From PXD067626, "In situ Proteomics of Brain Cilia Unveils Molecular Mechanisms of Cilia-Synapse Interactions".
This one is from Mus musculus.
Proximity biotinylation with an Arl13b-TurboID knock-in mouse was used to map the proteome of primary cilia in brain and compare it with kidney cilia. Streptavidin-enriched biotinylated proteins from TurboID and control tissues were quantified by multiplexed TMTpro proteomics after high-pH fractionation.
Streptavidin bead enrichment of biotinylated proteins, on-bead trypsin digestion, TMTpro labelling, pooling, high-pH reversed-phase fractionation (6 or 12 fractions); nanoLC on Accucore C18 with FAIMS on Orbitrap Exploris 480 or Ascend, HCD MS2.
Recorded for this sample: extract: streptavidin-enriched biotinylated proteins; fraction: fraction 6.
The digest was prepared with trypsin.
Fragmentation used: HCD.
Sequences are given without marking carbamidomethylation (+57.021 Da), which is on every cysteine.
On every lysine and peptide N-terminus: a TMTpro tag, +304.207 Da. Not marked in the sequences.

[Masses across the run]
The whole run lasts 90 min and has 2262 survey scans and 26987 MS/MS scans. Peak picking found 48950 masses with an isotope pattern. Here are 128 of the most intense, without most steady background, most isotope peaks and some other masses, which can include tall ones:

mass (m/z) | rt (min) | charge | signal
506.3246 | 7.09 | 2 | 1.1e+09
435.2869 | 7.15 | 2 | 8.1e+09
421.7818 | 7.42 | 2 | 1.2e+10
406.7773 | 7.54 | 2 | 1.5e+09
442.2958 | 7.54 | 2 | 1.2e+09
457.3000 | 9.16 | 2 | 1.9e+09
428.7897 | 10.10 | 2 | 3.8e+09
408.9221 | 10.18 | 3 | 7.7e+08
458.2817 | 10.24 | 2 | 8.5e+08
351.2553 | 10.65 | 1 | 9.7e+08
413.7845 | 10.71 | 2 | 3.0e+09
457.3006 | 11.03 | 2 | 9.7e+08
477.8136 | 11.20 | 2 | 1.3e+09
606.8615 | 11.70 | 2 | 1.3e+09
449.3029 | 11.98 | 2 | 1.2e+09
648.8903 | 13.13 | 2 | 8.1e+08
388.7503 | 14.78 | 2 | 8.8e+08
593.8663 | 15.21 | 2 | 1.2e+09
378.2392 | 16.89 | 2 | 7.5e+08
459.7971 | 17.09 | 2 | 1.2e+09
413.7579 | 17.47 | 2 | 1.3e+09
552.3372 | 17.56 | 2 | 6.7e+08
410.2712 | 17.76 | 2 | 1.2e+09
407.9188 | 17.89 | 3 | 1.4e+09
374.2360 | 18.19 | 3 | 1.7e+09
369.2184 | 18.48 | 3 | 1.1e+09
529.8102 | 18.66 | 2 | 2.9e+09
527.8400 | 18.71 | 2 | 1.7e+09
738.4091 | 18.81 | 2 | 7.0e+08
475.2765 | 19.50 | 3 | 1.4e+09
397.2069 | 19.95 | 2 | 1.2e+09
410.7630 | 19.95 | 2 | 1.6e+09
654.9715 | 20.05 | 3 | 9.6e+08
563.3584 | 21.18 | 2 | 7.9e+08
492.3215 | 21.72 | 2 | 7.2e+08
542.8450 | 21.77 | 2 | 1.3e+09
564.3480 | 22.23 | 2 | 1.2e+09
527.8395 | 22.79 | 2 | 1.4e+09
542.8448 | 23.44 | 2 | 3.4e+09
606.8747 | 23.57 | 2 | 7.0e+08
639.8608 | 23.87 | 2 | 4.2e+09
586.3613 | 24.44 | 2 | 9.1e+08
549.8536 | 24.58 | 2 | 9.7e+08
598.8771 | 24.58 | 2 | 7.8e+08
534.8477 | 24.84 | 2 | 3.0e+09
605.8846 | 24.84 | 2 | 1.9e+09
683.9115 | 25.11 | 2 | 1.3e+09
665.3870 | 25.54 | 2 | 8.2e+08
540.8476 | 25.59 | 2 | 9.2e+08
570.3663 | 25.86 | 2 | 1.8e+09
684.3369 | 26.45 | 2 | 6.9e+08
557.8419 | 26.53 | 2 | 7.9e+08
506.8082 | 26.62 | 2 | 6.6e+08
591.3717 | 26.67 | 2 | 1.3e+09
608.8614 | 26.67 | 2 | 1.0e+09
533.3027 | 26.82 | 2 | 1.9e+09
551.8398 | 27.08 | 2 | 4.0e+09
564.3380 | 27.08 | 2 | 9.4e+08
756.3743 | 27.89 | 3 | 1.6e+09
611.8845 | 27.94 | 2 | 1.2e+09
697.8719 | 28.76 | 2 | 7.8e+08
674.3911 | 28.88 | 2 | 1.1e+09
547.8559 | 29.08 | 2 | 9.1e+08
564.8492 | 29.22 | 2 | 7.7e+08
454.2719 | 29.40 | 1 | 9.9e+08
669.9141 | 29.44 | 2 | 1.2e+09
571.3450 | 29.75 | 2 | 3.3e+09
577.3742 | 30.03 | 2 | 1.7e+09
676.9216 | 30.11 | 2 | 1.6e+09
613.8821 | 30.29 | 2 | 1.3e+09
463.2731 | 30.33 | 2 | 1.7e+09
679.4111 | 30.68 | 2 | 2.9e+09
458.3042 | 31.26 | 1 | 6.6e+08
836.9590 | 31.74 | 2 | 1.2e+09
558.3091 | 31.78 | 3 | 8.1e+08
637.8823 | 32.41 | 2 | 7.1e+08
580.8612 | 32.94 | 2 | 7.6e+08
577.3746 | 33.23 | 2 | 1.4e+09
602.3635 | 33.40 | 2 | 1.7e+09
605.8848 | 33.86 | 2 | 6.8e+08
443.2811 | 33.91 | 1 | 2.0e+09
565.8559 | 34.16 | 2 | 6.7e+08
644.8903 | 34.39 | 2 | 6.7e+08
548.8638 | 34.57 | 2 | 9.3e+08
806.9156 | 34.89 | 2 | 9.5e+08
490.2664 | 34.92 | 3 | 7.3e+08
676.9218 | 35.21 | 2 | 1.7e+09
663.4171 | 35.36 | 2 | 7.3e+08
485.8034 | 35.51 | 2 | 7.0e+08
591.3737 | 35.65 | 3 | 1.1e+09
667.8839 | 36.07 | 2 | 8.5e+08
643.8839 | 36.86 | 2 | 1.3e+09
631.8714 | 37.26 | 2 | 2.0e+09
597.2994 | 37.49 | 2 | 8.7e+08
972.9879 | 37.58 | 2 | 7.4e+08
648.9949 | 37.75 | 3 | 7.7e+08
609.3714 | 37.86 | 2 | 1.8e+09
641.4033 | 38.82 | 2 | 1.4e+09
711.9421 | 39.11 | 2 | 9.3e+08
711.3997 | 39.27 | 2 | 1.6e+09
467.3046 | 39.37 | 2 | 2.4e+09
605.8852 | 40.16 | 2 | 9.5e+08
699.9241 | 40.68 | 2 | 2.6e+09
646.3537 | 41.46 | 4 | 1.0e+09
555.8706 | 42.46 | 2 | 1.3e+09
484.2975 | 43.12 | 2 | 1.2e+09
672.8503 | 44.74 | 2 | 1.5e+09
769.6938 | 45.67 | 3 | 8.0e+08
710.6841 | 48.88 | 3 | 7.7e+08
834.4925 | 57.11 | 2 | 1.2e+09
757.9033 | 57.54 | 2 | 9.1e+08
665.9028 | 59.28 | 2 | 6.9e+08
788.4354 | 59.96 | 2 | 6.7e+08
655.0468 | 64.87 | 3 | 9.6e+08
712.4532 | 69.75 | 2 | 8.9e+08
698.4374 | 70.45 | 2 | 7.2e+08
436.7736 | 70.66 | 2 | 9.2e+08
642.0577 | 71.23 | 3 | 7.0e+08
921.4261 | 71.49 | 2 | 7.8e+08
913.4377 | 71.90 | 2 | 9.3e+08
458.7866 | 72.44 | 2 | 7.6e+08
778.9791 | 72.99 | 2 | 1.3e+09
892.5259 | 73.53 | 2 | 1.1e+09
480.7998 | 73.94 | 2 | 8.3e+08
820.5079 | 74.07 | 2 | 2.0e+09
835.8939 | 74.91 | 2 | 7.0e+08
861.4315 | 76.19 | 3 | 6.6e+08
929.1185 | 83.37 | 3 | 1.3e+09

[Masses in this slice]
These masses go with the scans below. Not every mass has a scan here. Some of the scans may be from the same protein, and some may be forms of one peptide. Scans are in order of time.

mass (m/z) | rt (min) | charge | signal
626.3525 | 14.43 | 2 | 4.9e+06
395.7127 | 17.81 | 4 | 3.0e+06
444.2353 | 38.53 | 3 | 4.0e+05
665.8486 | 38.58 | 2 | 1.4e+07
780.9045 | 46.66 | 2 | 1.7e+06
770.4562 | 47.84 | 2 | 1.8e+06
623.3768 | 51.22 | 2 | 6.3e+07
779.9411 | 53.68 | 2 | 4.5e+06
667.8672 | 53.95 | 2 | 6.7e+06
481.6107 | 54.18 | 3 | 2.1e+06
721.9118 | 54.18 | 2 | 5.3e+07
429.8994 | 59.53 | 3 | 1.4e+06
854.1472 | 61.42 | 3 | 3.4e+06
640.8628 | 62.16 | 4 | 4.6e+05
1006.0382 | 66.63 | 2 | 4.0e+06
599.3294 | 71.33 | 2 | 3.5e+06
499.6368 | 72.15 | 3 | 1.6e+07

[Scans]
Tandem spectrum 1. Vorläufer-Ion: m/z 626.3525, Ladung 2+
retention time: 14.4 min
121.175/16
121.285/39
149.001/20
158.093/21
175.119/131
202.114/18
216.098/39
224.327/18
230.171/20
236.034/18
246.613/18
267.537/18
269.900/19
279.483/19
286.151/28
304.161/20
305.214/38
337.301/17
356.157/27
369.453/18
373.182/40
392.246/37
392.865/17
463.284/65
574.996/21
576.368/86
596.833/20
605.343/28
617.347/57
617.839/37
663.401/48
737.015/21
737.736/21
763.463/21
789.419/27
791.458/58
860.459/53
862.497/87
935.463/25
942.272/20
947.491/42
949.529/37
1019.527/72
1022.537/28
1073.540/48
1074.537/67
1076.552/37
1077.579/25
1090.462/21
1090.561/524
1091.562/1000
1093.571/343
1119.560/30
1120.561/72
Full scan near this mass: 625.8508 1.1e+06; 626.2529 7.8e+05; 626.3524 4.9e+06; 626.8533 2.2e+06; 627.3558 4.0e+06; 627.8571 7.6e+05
Peak assignments:
y1 175.119
y7 789.419
y8 860.459
b1 392.246
b2 463.284
b3 576.368
b4 663.401
b5 791.458
b6 862.497
b7 949.529
b8 1077.579
y1-NH3 158.093
y2-NH3 286.151
y3-NH3 373.182
a5 763.463
precursor-H2O++ 617.347
precursor-NH3++ 617.839
intact tag 305.214
Putative peptide: SALSQASQR, probability 99%

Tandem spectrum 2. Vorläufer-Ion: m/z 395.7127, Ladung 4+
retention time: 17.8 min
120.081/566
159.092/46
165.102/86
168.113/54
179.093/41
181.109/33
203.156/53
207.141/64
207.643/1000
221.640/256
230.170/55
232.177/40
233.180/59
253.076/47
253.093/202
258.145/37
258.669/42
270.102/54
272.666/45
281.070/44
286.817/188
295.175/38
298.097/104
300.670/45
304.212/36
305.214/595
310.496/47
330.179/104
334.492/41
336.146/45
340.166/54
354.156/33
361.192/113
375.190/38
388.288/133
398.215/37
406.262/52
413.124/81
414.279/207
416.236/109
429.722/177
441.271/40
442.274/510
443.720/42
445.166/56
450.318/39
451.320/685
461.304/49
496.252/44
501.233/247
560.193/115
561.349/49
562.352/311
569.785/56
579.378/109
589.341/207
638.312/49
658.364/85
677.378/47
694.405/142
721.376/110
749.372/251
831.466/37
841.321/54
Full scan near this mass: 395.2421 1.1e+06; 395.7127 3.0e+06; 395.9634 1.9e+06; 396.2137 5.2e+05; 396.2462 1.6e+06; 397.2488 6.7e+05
Peak assignments:
y1 451.320
y2 579.378
y3 694.405
y4 831.466
y4++ 416.236
y5++ 496.252
y6++ 569.785
b1 442.274
b1++ 221.640
b2 589.341
b2++ 295.175
b3 749.372
b3++ 375.190
b4++ 443.720
b5++ 501.233
b5+++ 334.492
y2-NH3 562.352
y3-NH3 677.378
a1 414.279
a2 561.349
a3 721.376
int(HD) 253.093
int(CH-CO) 270.102
int(CH) 298.097
int(CHD) 413.124
int(FCH) 445.166
int(FCHD) 560.193
imm. F 120.081
intact tag 305.214
Putative peptide: HFCHDQK, probability 99%

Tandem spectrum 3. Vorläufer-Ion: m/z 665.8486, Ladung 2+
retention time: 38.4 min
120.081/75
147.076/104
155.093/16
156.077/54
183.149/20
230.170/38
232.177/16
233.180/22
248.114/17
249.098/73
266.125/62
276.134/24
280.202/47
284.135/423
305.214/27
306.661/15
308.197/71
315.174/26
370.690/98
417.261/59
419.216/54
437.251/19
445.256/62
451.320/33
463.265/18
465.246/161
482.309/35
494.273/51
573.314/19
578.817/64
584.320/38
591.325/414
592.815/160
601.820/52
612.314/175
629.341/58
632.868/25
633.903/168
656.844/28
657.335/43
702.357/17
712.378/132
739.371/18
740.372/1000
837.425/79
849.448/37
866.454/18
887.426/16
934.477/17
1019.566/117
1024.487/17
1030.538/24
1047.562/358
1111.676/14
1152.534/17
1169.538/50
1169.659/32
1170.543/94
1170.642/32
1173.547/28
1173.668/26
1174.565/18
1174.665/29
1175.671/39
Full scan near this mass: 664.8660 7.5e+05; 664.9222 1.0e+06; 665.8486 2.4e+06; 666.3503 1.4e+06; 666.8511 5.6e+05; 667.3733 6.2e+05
Peak assignments:
y1 147.076
y2 284.135
y4 494.273
y5 591.325
y7 866.454
b1 465.246
b2 612.314
b3 740.372
b4 837.425
b5 934.477
b6 1047.562
b7++ 592.815
y2-H2O 266.125
y6-NH3 702.357
b6-NH3 1030.538
a1 437.251
a2 584.320
a3 712.378
a6 1019.566
precursor-H2O++ 656.844
precursor-NH3++ 657.335
int(FQ) 276.134
int(PPI) 308.197
int(PPIH) 445.256
imm. F 120.081
intact tag 305.214
Putative peptide: CFQPPIHQ, probability 99%

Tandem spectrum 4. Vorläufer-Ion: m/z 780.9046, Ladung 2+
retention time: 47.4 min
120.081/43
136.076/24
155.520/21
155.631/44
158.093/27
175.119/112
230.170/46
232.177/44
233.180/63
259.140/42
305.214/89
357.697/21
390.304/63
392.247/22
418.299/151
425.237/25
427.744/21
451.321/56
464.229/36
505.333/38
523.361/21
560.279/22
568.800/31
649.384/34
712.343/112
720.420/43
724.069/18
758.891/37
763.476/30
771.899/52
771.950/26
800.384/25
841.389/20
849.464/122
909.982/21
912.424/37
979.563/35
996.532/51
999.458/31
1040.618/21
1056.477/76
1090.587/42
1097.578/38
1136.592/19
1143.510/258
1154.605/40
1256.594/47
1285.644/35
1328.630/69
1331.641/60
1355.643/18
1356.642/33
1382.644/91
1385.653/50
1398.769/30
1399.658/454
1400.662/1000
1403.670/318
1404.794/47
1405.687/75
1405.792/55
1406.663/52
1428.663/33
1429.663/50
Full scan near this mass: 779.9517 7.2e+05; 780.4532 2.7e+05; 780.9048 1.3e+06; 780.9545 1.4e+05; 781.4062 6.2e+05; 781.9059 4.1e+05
Peak assignments:
y1 175.119
y4 464.229
y6 712.343
y7 841.389
y8 912.424
y9 999.458
y10 1056.477
y11 1143.510
b1 418.299
b2 505.333
b4 649.384
b5 720.420
b6 849.464
b7 996.532
b8 1097.578
b9 1154.605
b10 1285.644
y1-NH3 158.093
y2-NH3 259.140
b9-H2O 1136.592
a1 390.304
precursor-H2O++ 771.899
imm. F 120.081
intact tag 305.214
Putative peptide: LSGSAEFTGMTR, probability 99%

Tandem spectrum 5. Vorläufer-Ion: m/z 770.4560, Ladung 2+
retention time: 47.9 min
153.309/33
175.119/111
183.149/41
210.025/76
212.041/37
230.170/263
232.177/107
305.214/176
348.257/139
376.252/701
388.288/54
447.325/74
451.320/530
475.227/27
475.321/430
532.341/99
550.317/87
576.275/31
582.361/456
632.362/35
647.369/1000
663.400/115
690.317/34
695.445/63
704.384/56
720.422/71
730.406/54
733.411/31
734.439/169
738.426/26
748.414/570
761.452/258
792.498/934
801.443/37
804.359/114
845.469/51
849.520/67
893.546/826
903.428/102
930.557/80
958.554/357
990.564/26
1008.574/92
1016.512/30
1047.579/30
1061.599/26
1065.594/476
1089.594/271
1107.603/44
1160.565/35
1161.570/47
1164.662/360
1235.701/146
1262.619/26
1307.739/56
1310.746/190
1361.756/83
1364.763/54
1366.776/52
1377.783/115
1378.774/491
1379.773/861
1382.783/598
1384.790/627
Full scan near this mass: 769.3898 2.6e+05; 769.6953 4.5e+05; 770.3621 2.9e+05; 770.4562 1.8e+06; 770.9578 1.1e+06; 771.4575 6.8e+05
Peak assignments:
y1 451.320
y2 582.361
y3 695.445
y4 792.498
y5 893.546
y6 1008.574
y7 1065.594
y8 1164.662
b1 376.252
b2 475.321
b3 532.341
b4 647.369
b5 748.414
b6 845.469
b7 958.554
b8 1089.594
y6-H2O 990.564
y7-H2O 1047.579
b5-H2O 730.406
a1 348.257
a2 447.325
a5 720.422
a7 930.557
a8 1061.599
precursor-H2O++ 761.452
intact tag 305.214
Putative peptide: AVGDTPIMK, probability 99%

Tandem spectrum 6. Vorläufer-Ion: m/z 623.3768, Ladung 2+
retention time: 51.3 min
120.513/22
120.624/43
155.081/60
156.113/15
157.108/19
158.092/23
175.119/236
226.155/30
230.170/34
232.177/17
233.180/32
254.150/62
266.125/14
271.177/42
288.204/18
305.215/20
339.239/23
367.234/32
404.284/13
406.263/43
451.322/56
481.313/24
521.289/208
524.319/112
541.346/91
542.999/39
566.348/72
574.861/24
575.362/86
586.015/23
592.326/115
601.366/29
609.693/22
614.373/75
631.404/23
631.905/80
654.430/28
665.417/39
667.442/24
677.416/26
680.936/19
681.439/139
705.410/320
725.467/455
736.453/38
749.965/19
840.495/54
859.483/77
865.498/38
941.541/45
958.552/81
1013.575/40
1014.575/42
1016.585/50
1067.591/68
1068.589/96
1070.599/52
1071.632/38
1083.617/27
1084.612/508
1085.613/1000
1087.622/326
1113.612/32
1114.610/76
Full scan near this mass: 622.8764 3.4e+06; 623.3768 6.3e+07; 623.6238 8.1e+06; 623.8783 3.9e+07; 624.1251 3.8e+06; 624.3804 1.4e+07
Peak assignments:
y1 175.119
y2 288.204
y5 541.346
y5++ 271.177
y6 654.430
y7 725.467
y8 840.495
b1 406.263
b2 521.289
b3 592.326
b4 705.410
b6 859.483
b7 958.552
b8 1071.632
y1-H2O 157.108
y1-NH3 158.092
y5-NH3 524.319
a4 677.416
precursor-H2O++ 614.373
int(PGV) 254.150
int(LPGV) 367.234
intact tag 305.215
Putative peptide: TDALPGVLR, probability 99%

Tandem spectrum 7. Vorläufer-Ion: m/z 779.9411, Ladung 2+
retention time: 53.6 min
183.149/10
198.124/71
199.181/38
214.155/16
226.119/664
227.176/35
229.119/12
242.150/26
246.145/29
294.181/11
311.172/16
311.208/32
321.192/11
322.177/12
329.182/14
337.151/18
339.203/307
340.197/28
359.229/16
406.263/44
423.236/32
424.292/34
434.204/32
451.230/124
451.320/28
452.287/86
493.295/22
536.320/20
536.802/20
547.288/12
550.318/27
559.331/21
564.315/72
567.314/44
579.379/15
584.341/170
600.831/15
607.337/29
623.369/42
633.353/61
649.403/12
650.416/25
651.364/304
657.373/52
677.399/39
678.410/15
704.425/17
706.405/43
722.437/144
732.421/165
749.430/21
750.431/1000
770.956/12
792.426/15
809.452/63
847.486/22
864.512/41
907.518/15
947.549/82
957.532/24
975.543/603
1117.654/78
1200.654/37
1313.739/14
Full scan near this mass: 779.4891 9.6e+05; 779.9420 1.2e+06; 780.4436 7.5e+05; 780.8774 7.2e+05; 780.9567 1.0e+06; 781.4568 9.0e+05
Peak assignments:
y2 246.145
y3 359.229
y5 584.341
y7 809.452
b1 406.263
b2 493.295
b3 550.318
b4 651.364
b5 750.431
b6 847.486
b7 975.543
b9 1200.654
b10 1313.739
y2-NH3 229.119
y5-NH3 567.314
y7-NH3 792.426
b4-H2O 633.353
b5-H2O 732.421
b7-H2O 957.532
a4 623.369
a5 722.437
a7 947.549
int(PQ-CO) 198.124
int(LL-CO) 199.181
int(QL-CO) 214.155
int(PQ) 226.119
int(LL) 227.176
int(QL) 242.150
int(PQL) 339.203
int(PQPQ) 451.230
int(PQLL) 452.287
int(PQPQL) 564.315
int(PQPQLL) 677.399
Putative peptide: TSGTVPQPQLLN, probability 99%

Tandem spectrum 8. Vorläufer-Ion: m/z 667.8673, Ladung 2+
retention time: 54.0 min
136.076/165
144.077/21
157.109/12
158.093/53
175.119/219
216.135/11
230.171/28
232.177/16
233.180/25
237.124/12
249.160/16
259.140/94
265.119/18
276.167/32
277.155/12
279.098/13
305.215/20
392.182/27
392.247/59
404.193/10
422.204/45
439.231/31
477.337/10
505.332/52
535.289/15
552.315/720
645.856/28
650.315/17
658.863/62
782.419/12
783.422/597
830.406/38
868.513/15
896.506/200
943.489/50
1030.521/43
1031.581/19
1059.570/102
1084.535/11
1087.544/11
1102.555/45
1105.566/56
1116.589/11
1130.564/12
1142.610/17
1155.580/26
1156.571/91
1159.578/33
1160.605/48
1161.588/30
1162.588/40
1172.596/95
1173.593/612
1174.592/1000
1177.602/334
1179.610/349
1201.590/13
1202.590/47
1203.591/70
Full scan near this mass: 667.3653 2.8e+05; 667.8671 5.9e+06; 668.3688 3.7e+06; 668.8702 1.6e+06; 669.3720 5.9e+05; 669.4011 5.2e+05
Peak assignments:
y1 175.119
y2 276.167
y3 439.231
y4 552.315
y6 830.406
y7 943.489
b1 392.247
b2 505.332
b4 783.422
b5 896.506
b6 1059.570
y1-H2O 157.109
y1-NH3 158.093
y2-NH3 259.140
y3-NH3 422.204
y4-NH3 535.289
y5-NH3 650.315
b7-H2O 1142.610
a2 477.337
a5 868.513
a6 1031.581
precursor-H2O++ 658.863
int(YT-CO) 237.124
int(LY-CO) 249.160
int(YT) 265.119
int(LY) 277.155
int(YD) 279.098
int(LYD) 392.182
imm. Y 136.076
intact tag 305.215
Putative peptide: SLYDLYTR, probability 99%

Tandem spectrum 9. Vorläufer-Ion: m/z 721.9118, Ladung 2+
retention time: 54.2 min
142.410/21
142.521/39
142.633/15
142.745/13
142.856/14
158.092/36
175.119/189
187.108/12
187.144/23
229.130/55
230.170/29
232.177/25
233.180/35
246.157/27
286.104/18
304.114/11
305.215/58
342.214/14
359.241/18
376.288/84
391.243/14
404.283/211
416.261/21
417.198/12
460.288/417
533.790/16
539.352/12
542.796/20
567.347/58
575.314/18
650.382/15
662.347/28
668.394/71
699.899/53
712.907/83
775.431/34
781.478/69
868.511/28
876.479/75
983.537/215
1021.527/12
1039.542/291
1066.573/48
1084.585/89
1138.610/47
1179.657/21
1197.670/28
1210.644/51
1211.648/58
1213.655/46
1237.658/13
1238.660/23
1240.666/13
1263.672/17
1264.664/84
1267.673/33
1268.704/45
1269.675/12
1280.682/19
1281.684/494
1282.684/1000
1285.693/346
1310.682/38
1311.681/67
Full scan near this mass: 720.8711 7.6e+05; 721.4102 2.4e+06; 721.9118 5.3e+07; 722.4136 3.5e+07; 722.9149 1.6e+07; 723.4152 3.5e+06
Peak assignments:
y1 175.119
y2 246.157
y3 359.241
y4 460.288
y5 575.314
y6 662.347
y7 775.431
y8 876.479
y9 1039.542
b1 404.283
b2 567.347
b3 668.394
b4 781.478
b5 868.511
b6 983.537
b7 1084.585
b8 1197.670
b9 1268.704
y1-NH3 158.092
y2-NH3 229.130
y3-NH3 342.214
y9-H2O 1021.527
b3-H2O 650.382
b7-H2O 1066.573
b8-H2O 1179.657
a1 376.288
a2 539.352
precursor-H2O++ 712.907
int(SDT-H2O) 286.104
int(SDT) 304.114
int(TLSD) 417.198
intact tag 305.215
Putative peptide: VYTLSDTIAR, probability 99%

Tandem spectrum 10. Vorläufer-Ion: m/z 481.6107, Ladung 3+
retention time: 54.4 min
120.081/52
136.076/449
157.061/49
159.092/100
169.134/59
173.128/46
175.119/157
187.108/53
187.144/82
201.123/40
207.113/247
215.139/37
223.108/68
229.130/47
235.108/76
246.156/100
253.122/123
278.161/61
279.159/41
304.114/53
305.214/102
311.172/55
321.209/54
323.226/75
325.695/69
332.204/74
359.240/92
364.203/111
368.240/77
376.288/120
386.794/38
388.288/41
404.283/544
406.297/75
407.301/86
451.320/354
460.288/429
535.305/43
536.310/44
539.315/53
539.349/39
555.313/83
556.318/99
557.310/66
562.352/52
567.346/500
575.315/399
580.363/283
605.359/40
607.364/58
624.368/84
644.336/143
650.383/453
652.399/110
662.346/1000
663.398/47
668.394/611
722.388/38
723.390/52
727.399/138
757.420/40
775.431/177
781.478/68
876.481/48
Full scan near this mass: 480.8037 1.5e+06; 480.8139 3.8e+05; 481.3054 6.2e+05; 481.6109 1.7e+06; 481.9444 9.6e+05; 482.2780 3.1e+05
The same neutral mass as scan 9, at another charge and at about the same time. Recurring here: that scan's y1, y2, y3, y4, y5, y6, y7 and y8.
Peak assignments:
y1 175.119
y2 246.156
y3 359.240
y4 460.288
y5 575.315
y6 662.346
y7 775.431
y8 876.481
b1 404.283
b2 567.346
b3 668.394
b4 781.478
y2-NH3 229.130
y5-H2O 557.310
y5-H2O++ 279.159
y6-H2O 644.336
y7-H2O 757.420
b3-H2O 650.383
a1 376.288
a2 539.349
int(LS-CO) 173.128
int(TL-CO) 187.144
int(LS) 201.123
int(TL) 215.139
int(SDT) 304.114
imm. Y 136.076
intact tag 305.214
Putative peptide: VYTLSDTIAR, probability 99%

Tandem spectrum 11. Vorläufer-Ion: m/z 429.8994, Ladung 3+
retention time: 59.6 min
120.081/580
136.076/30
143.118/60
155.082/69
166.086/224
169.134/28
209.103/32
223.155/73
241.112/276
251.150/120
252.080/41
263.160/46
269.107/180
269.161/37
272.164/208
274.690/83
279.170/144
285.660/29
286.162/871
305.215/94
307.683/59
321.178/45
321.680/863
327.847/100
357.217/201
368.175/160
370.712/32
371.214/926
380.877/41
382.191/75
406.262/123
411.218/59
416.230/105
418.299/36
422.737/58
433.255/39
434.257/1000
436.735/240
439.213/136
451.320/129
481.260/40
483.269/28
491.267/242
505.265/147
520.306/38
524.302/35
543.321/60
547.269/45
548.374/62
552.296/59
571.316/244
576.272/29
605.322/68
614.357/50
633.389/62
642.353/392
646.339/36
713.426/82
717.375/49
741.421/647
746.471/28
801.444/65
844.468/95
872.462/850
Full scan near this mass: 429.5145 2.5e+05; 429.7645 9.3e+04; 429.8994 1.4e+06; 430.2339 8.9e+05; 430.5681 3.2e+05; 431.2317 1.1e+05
Peak assignments:
y1 166.086
y2 279.170
y3 416.230
y4 547.269
y5 646.339
y6 717.375
b1 434.257
b2 571.316
b2++ 286.162
b3 642.353
b3++ 321.680
b4 741.421
b4++ 371.214
b5 872.462
b5++ 436.735
b6++ 505.265
a1 406.262
a2 543.321
a3 614.357
a4 713.426
a5 844.468
int(HA) 209.103
int(HL-CO) 223.155
int(MH-CO) 241.112
int(HL) 251.150
int(MH) 269.107
int(VMH) 368.175
int(MHL) 382.191
int(HAVM) 439.213
int(VMHL) 481.260
imm. F 120.081
intact tag 305.215
Putative peptide: EHAVMHLF, probability 99%

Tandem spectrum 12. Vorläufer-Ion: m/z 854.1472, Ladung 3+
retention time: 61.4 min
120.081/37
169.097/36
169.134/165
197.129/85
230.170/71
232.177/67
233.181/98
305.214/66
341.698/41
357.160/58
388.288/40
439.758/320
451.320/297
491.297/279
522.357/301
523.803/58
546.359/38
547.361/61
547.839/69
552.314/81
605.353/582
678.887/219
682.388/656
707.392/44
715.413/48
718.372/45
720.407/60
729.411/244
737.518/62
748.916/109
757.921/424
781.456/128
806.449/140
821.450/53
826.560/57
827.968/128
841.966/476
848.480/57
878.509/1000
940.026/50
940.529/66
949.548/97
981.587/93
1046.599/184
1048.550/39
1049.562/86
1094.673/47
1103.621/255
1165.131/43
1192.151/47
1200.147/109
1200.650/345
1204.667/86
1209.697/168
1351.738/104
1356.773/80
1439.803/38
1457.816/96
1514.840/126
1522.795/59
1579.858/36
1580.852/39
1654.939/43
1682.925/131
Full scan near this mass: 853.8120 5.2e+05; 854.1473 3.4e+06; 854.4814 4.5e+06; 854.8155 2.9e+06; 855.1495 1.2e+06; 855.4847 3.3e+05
Peak assignments:
y1 451.320
y2 522.357
y3 682.388
y3++ 341.698
y4 781.456
y5 878.509
y5++ 439.758
y6 949.548
y7 1046.599
y7++ 523.803
y8 1103.621
y8++ 552.314
y9 1204.667
y10 1351.738
y12 1579.858
b1 737.518
b3 981.587
b3++ 491.297
b4 1094.673
b4++ 547.839
b5 1209.697
b5++ 605.353
b6 1356.773
b6++ 678.887
b7 1457.816
b7++ 729.411
b8 1514.840
b8++ 757.921
b9++ 806.449
b10 1682.925
b10++ 841.966
b12++ 940.026
b7-H2O 1439.803
b7-H2O++ 720.407
b8-H2O++ 748.916
a10 1654.939
precursor-NH3+++ 848.480
int(PA) 169.097
int(PV-CO) 169.134
int(PV) 197.129
int(PVC) 357.160
imm. F 120.081
intact tag 305.214
b12++ iso1 940.529
y12 iso1 1580.852
Putative peptide: KEDIDFTGPAPVCAK, probability 99%

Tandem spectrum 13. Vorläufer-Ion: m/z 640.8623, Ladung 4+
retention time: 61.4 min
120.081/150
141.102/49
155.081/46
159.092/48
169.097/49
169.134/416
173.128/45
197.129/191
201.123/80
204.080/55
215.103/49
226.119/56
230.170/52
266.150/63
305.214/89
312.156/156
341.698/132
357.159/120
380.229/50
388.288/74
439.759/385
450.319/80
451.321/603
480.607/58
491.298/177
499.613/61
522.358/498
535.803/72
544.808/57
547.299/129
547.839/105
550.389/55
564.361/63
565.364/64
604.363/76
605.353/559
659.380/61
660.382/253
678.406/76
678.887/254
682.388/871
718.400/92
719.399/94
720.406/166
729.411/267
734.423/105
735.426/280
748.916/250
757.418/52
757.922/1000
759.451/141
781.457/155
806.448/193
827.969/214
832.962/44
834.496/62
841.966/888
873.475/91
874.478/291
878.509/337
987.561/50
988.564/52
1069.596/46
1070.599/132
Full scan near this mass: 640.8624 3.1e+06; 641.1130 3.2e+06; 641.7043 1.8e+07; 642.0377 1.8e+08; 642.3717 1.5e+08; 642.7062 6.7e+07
The same neutral mass as scan 12, in a different charge state and at about the same time. Recurring here: that scan's b10++, y1, y2, y3, y3++, y4, y5 and y5++.
Peak assignments:
y1 451.321
y2 522.358
y3 682.388
y3++ 341.698
y4 781.457
y5 878.509
y5++ 439.759
b3++ 491.298
b4++ 547.839
b5++ 605.353
b6++ 678.887
b7++ 729.411
b8++ 757.922
b9++ 806.448
b10++ 841.966
b7-H2O++ 720.406
b8-H2O++ 748.916
b10-H2O++ 832.962
int(PA-CO) 141.102
int(GP) 155.081
int(PA) 169.097
int(PV-CO) 169.134
int(PV) 197.129
int(GPA) 226.119
int(PAP) 266.150
int(PVC) 357.159
imm. F 120.081
intact tag 305.214
Putative peptide: KEDIDFTGPAPVCAK, probability 99%

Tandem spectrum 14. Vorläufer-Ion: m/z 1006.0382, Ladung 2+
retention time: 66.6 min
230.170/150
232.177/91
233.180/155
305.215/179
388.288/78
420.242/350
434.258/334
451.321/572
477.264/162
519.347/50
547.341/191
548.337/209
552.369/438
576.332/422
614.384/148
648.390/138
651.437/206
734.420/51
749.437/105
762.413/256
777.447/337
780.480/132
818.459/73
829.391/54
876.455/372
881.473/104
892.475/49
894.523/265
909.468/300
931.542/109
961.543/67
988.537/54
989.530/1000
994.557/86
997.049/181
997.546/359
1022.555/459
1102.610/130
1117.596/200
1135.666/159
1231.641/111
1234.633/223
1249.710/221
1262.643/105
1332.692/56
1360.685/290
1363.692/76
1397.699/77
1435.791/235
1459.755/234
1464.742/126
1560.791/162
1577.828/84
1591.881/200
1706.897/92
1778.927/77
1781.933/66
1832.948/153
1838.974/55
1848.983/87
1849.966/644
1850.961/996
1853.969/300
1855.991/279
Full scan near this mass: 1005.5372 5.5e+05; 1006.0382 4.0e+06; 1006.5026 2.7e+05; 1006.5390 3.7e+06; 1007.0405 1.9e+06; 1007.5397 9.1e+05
Peak assignments:
y1 451.321
y2 614.384
y3 777.447
y4 892.475
y5 989.530
y6 1102.610
y7 1262.643
y8 1363.692
y9 1464.742
y10 1577.828
b1 434.258
b2 547.341
b3 648.390
b4 749.437
b5 909.468
b6 1022.555
b8 1234.633
b9 1397.699
y10-NH3 1560.791
a2 519.347
a5 881.473
a6 994.557
intact tag 305.215
Putative peptide: EITTCLPDYYK, probability 99%

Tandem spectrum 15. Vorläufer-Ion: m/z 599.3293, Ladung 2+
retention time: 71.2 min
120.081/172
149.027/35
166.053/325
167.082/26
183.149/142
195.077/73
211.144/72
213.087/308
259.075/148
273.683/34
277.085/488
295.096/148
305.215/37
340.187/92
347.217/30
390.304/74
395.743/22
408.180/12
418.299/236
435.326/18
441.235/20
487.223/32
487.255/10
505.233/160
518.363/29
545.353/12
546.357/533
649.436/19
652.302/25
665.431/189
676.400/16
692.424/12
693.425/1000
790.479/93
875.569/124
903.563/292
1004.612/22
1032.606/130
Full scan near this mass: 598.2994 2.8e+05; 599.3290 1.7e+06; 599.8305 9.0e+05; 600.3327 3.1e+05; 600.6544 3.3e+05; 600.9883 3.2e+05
Peak assignments:
y1 166.053
y2 295.096
y3 408.180
y4 505.233
y5 652.302
b1 418.299
b2 546.357
b3 693.425
b4 790.479
b5 903.563
b6 1032.606
y2-H2O 277.085
y4-CH4SO 441.235
y4-H2O 487.223
b3-NH3 676.400
a1 390.304
a2 518.363
a3 665.431
a5 875.569
a6 1004.612
int(PI-CO) 183.149
int(PI) 211.144
int(PIE) 340.187
int(FPIE) 487.255
imm. F 120.081
intact tag 305.215
Putative peptide: IQFPIEM[+15.9949], probability 99%

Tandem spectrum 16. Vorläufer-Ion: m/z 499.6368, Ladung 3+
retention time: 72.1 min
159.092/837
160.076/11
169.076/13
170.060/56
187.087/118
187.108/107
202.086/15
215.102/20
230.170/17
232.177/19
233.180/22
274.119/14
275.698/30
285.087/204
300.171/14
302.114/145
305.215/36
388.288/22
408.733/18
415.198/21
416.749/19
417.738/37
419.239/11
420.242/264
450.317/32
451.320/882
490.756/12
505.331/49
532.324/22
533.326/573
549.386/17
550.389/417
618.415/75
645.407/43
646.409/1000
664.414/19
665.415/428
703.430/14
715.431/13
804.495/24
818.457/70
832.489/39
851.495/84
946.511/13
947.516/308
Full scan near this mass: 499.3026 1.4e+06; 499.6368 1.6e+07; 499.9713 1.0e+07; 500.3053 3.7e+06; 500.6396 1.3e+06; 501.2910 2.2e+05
Peak assignments:
y1 451.320
y2 550.389
y2++ 275.698
y3 665.415
y4 851.495
b1 420.242
b2 533.326
b3 646.409
b4 832.489
b5 947.516
y4-NH3++ 417.738
a2 505.331
a3 618.415
a4 804.495
int(DV-CO) 187.108
int(DV) 215.102
int(WD-CO) 274.119
int(LW) 300.171
int(WD) 302.114
int(LWD) 415.198
imm. W 159.092
intact tag 305.215
Putative peptide: DILWDVK, probability 99%

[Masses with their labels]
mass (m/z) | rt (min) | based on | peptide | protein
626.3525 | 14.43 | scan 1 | SALSQASQR | Lars2
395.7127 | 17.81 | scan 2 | HFCHDQK | Lars2
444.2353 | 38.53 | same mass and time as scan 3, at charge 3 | CFQPPIHQ | Cyfip2 (or a close relative)
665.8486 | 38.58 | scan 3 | CFQPPIHQ | Cyfip2 (or a close relative)
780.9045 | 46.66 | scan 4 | LSGSAEFTGMTR | Lars2
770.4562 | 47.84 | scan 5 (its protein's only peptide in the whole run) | AVGDTPIMK | Atg12 (rests on one peptide)
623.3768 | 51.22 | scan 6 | TDALPGVLR | Lars2
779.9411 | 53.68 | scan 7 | TSGTVPQPQLLN | Lars2
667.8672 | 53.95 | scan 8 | SLYDLYTR | Exoc5
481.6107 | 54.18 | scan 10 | VYTLSDTIAR | Lars2
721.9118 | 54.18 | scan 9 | VYTLSDTIAR | Lars2
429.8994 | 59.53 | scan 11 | EHAVMHLF | Lars2
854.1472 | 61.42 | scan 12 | KEDIDFTGPAPVCAK | Lars2
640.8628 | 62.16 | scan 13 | KEDIDFTGPAPVCAK | Lars2
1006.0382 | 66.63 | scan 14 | EITTCLPDYYK | Lars2
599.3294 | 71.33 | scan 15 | IQFPIEM[+15.9949] | Cyfip2 (or a close relative)
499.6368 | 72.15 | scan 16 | DILWDVK | Lars2

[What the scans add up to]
- Scans 1, 2, 4, 6, 7, 9, 10, 11, 12, 13, 14 and 16: 10 peptides of Probable leucine--tRNA ligase, mitochondrial (Lars2, Q8VDC0). These scans cover residues 103-112, 172-182, 407-418, 561-568, 575-581, 613-627, 674-689, 706-717 and 760-768 of its 902 residues.
- Scans 3 and 15: 2 peptides of Cytoplasmic FMR1-interacting protein 2 (Cyfip2, Q5SQX6). These scans cover residues 635-641 and 1240-1247 of its 1253 residues. Each could also come from a close relative.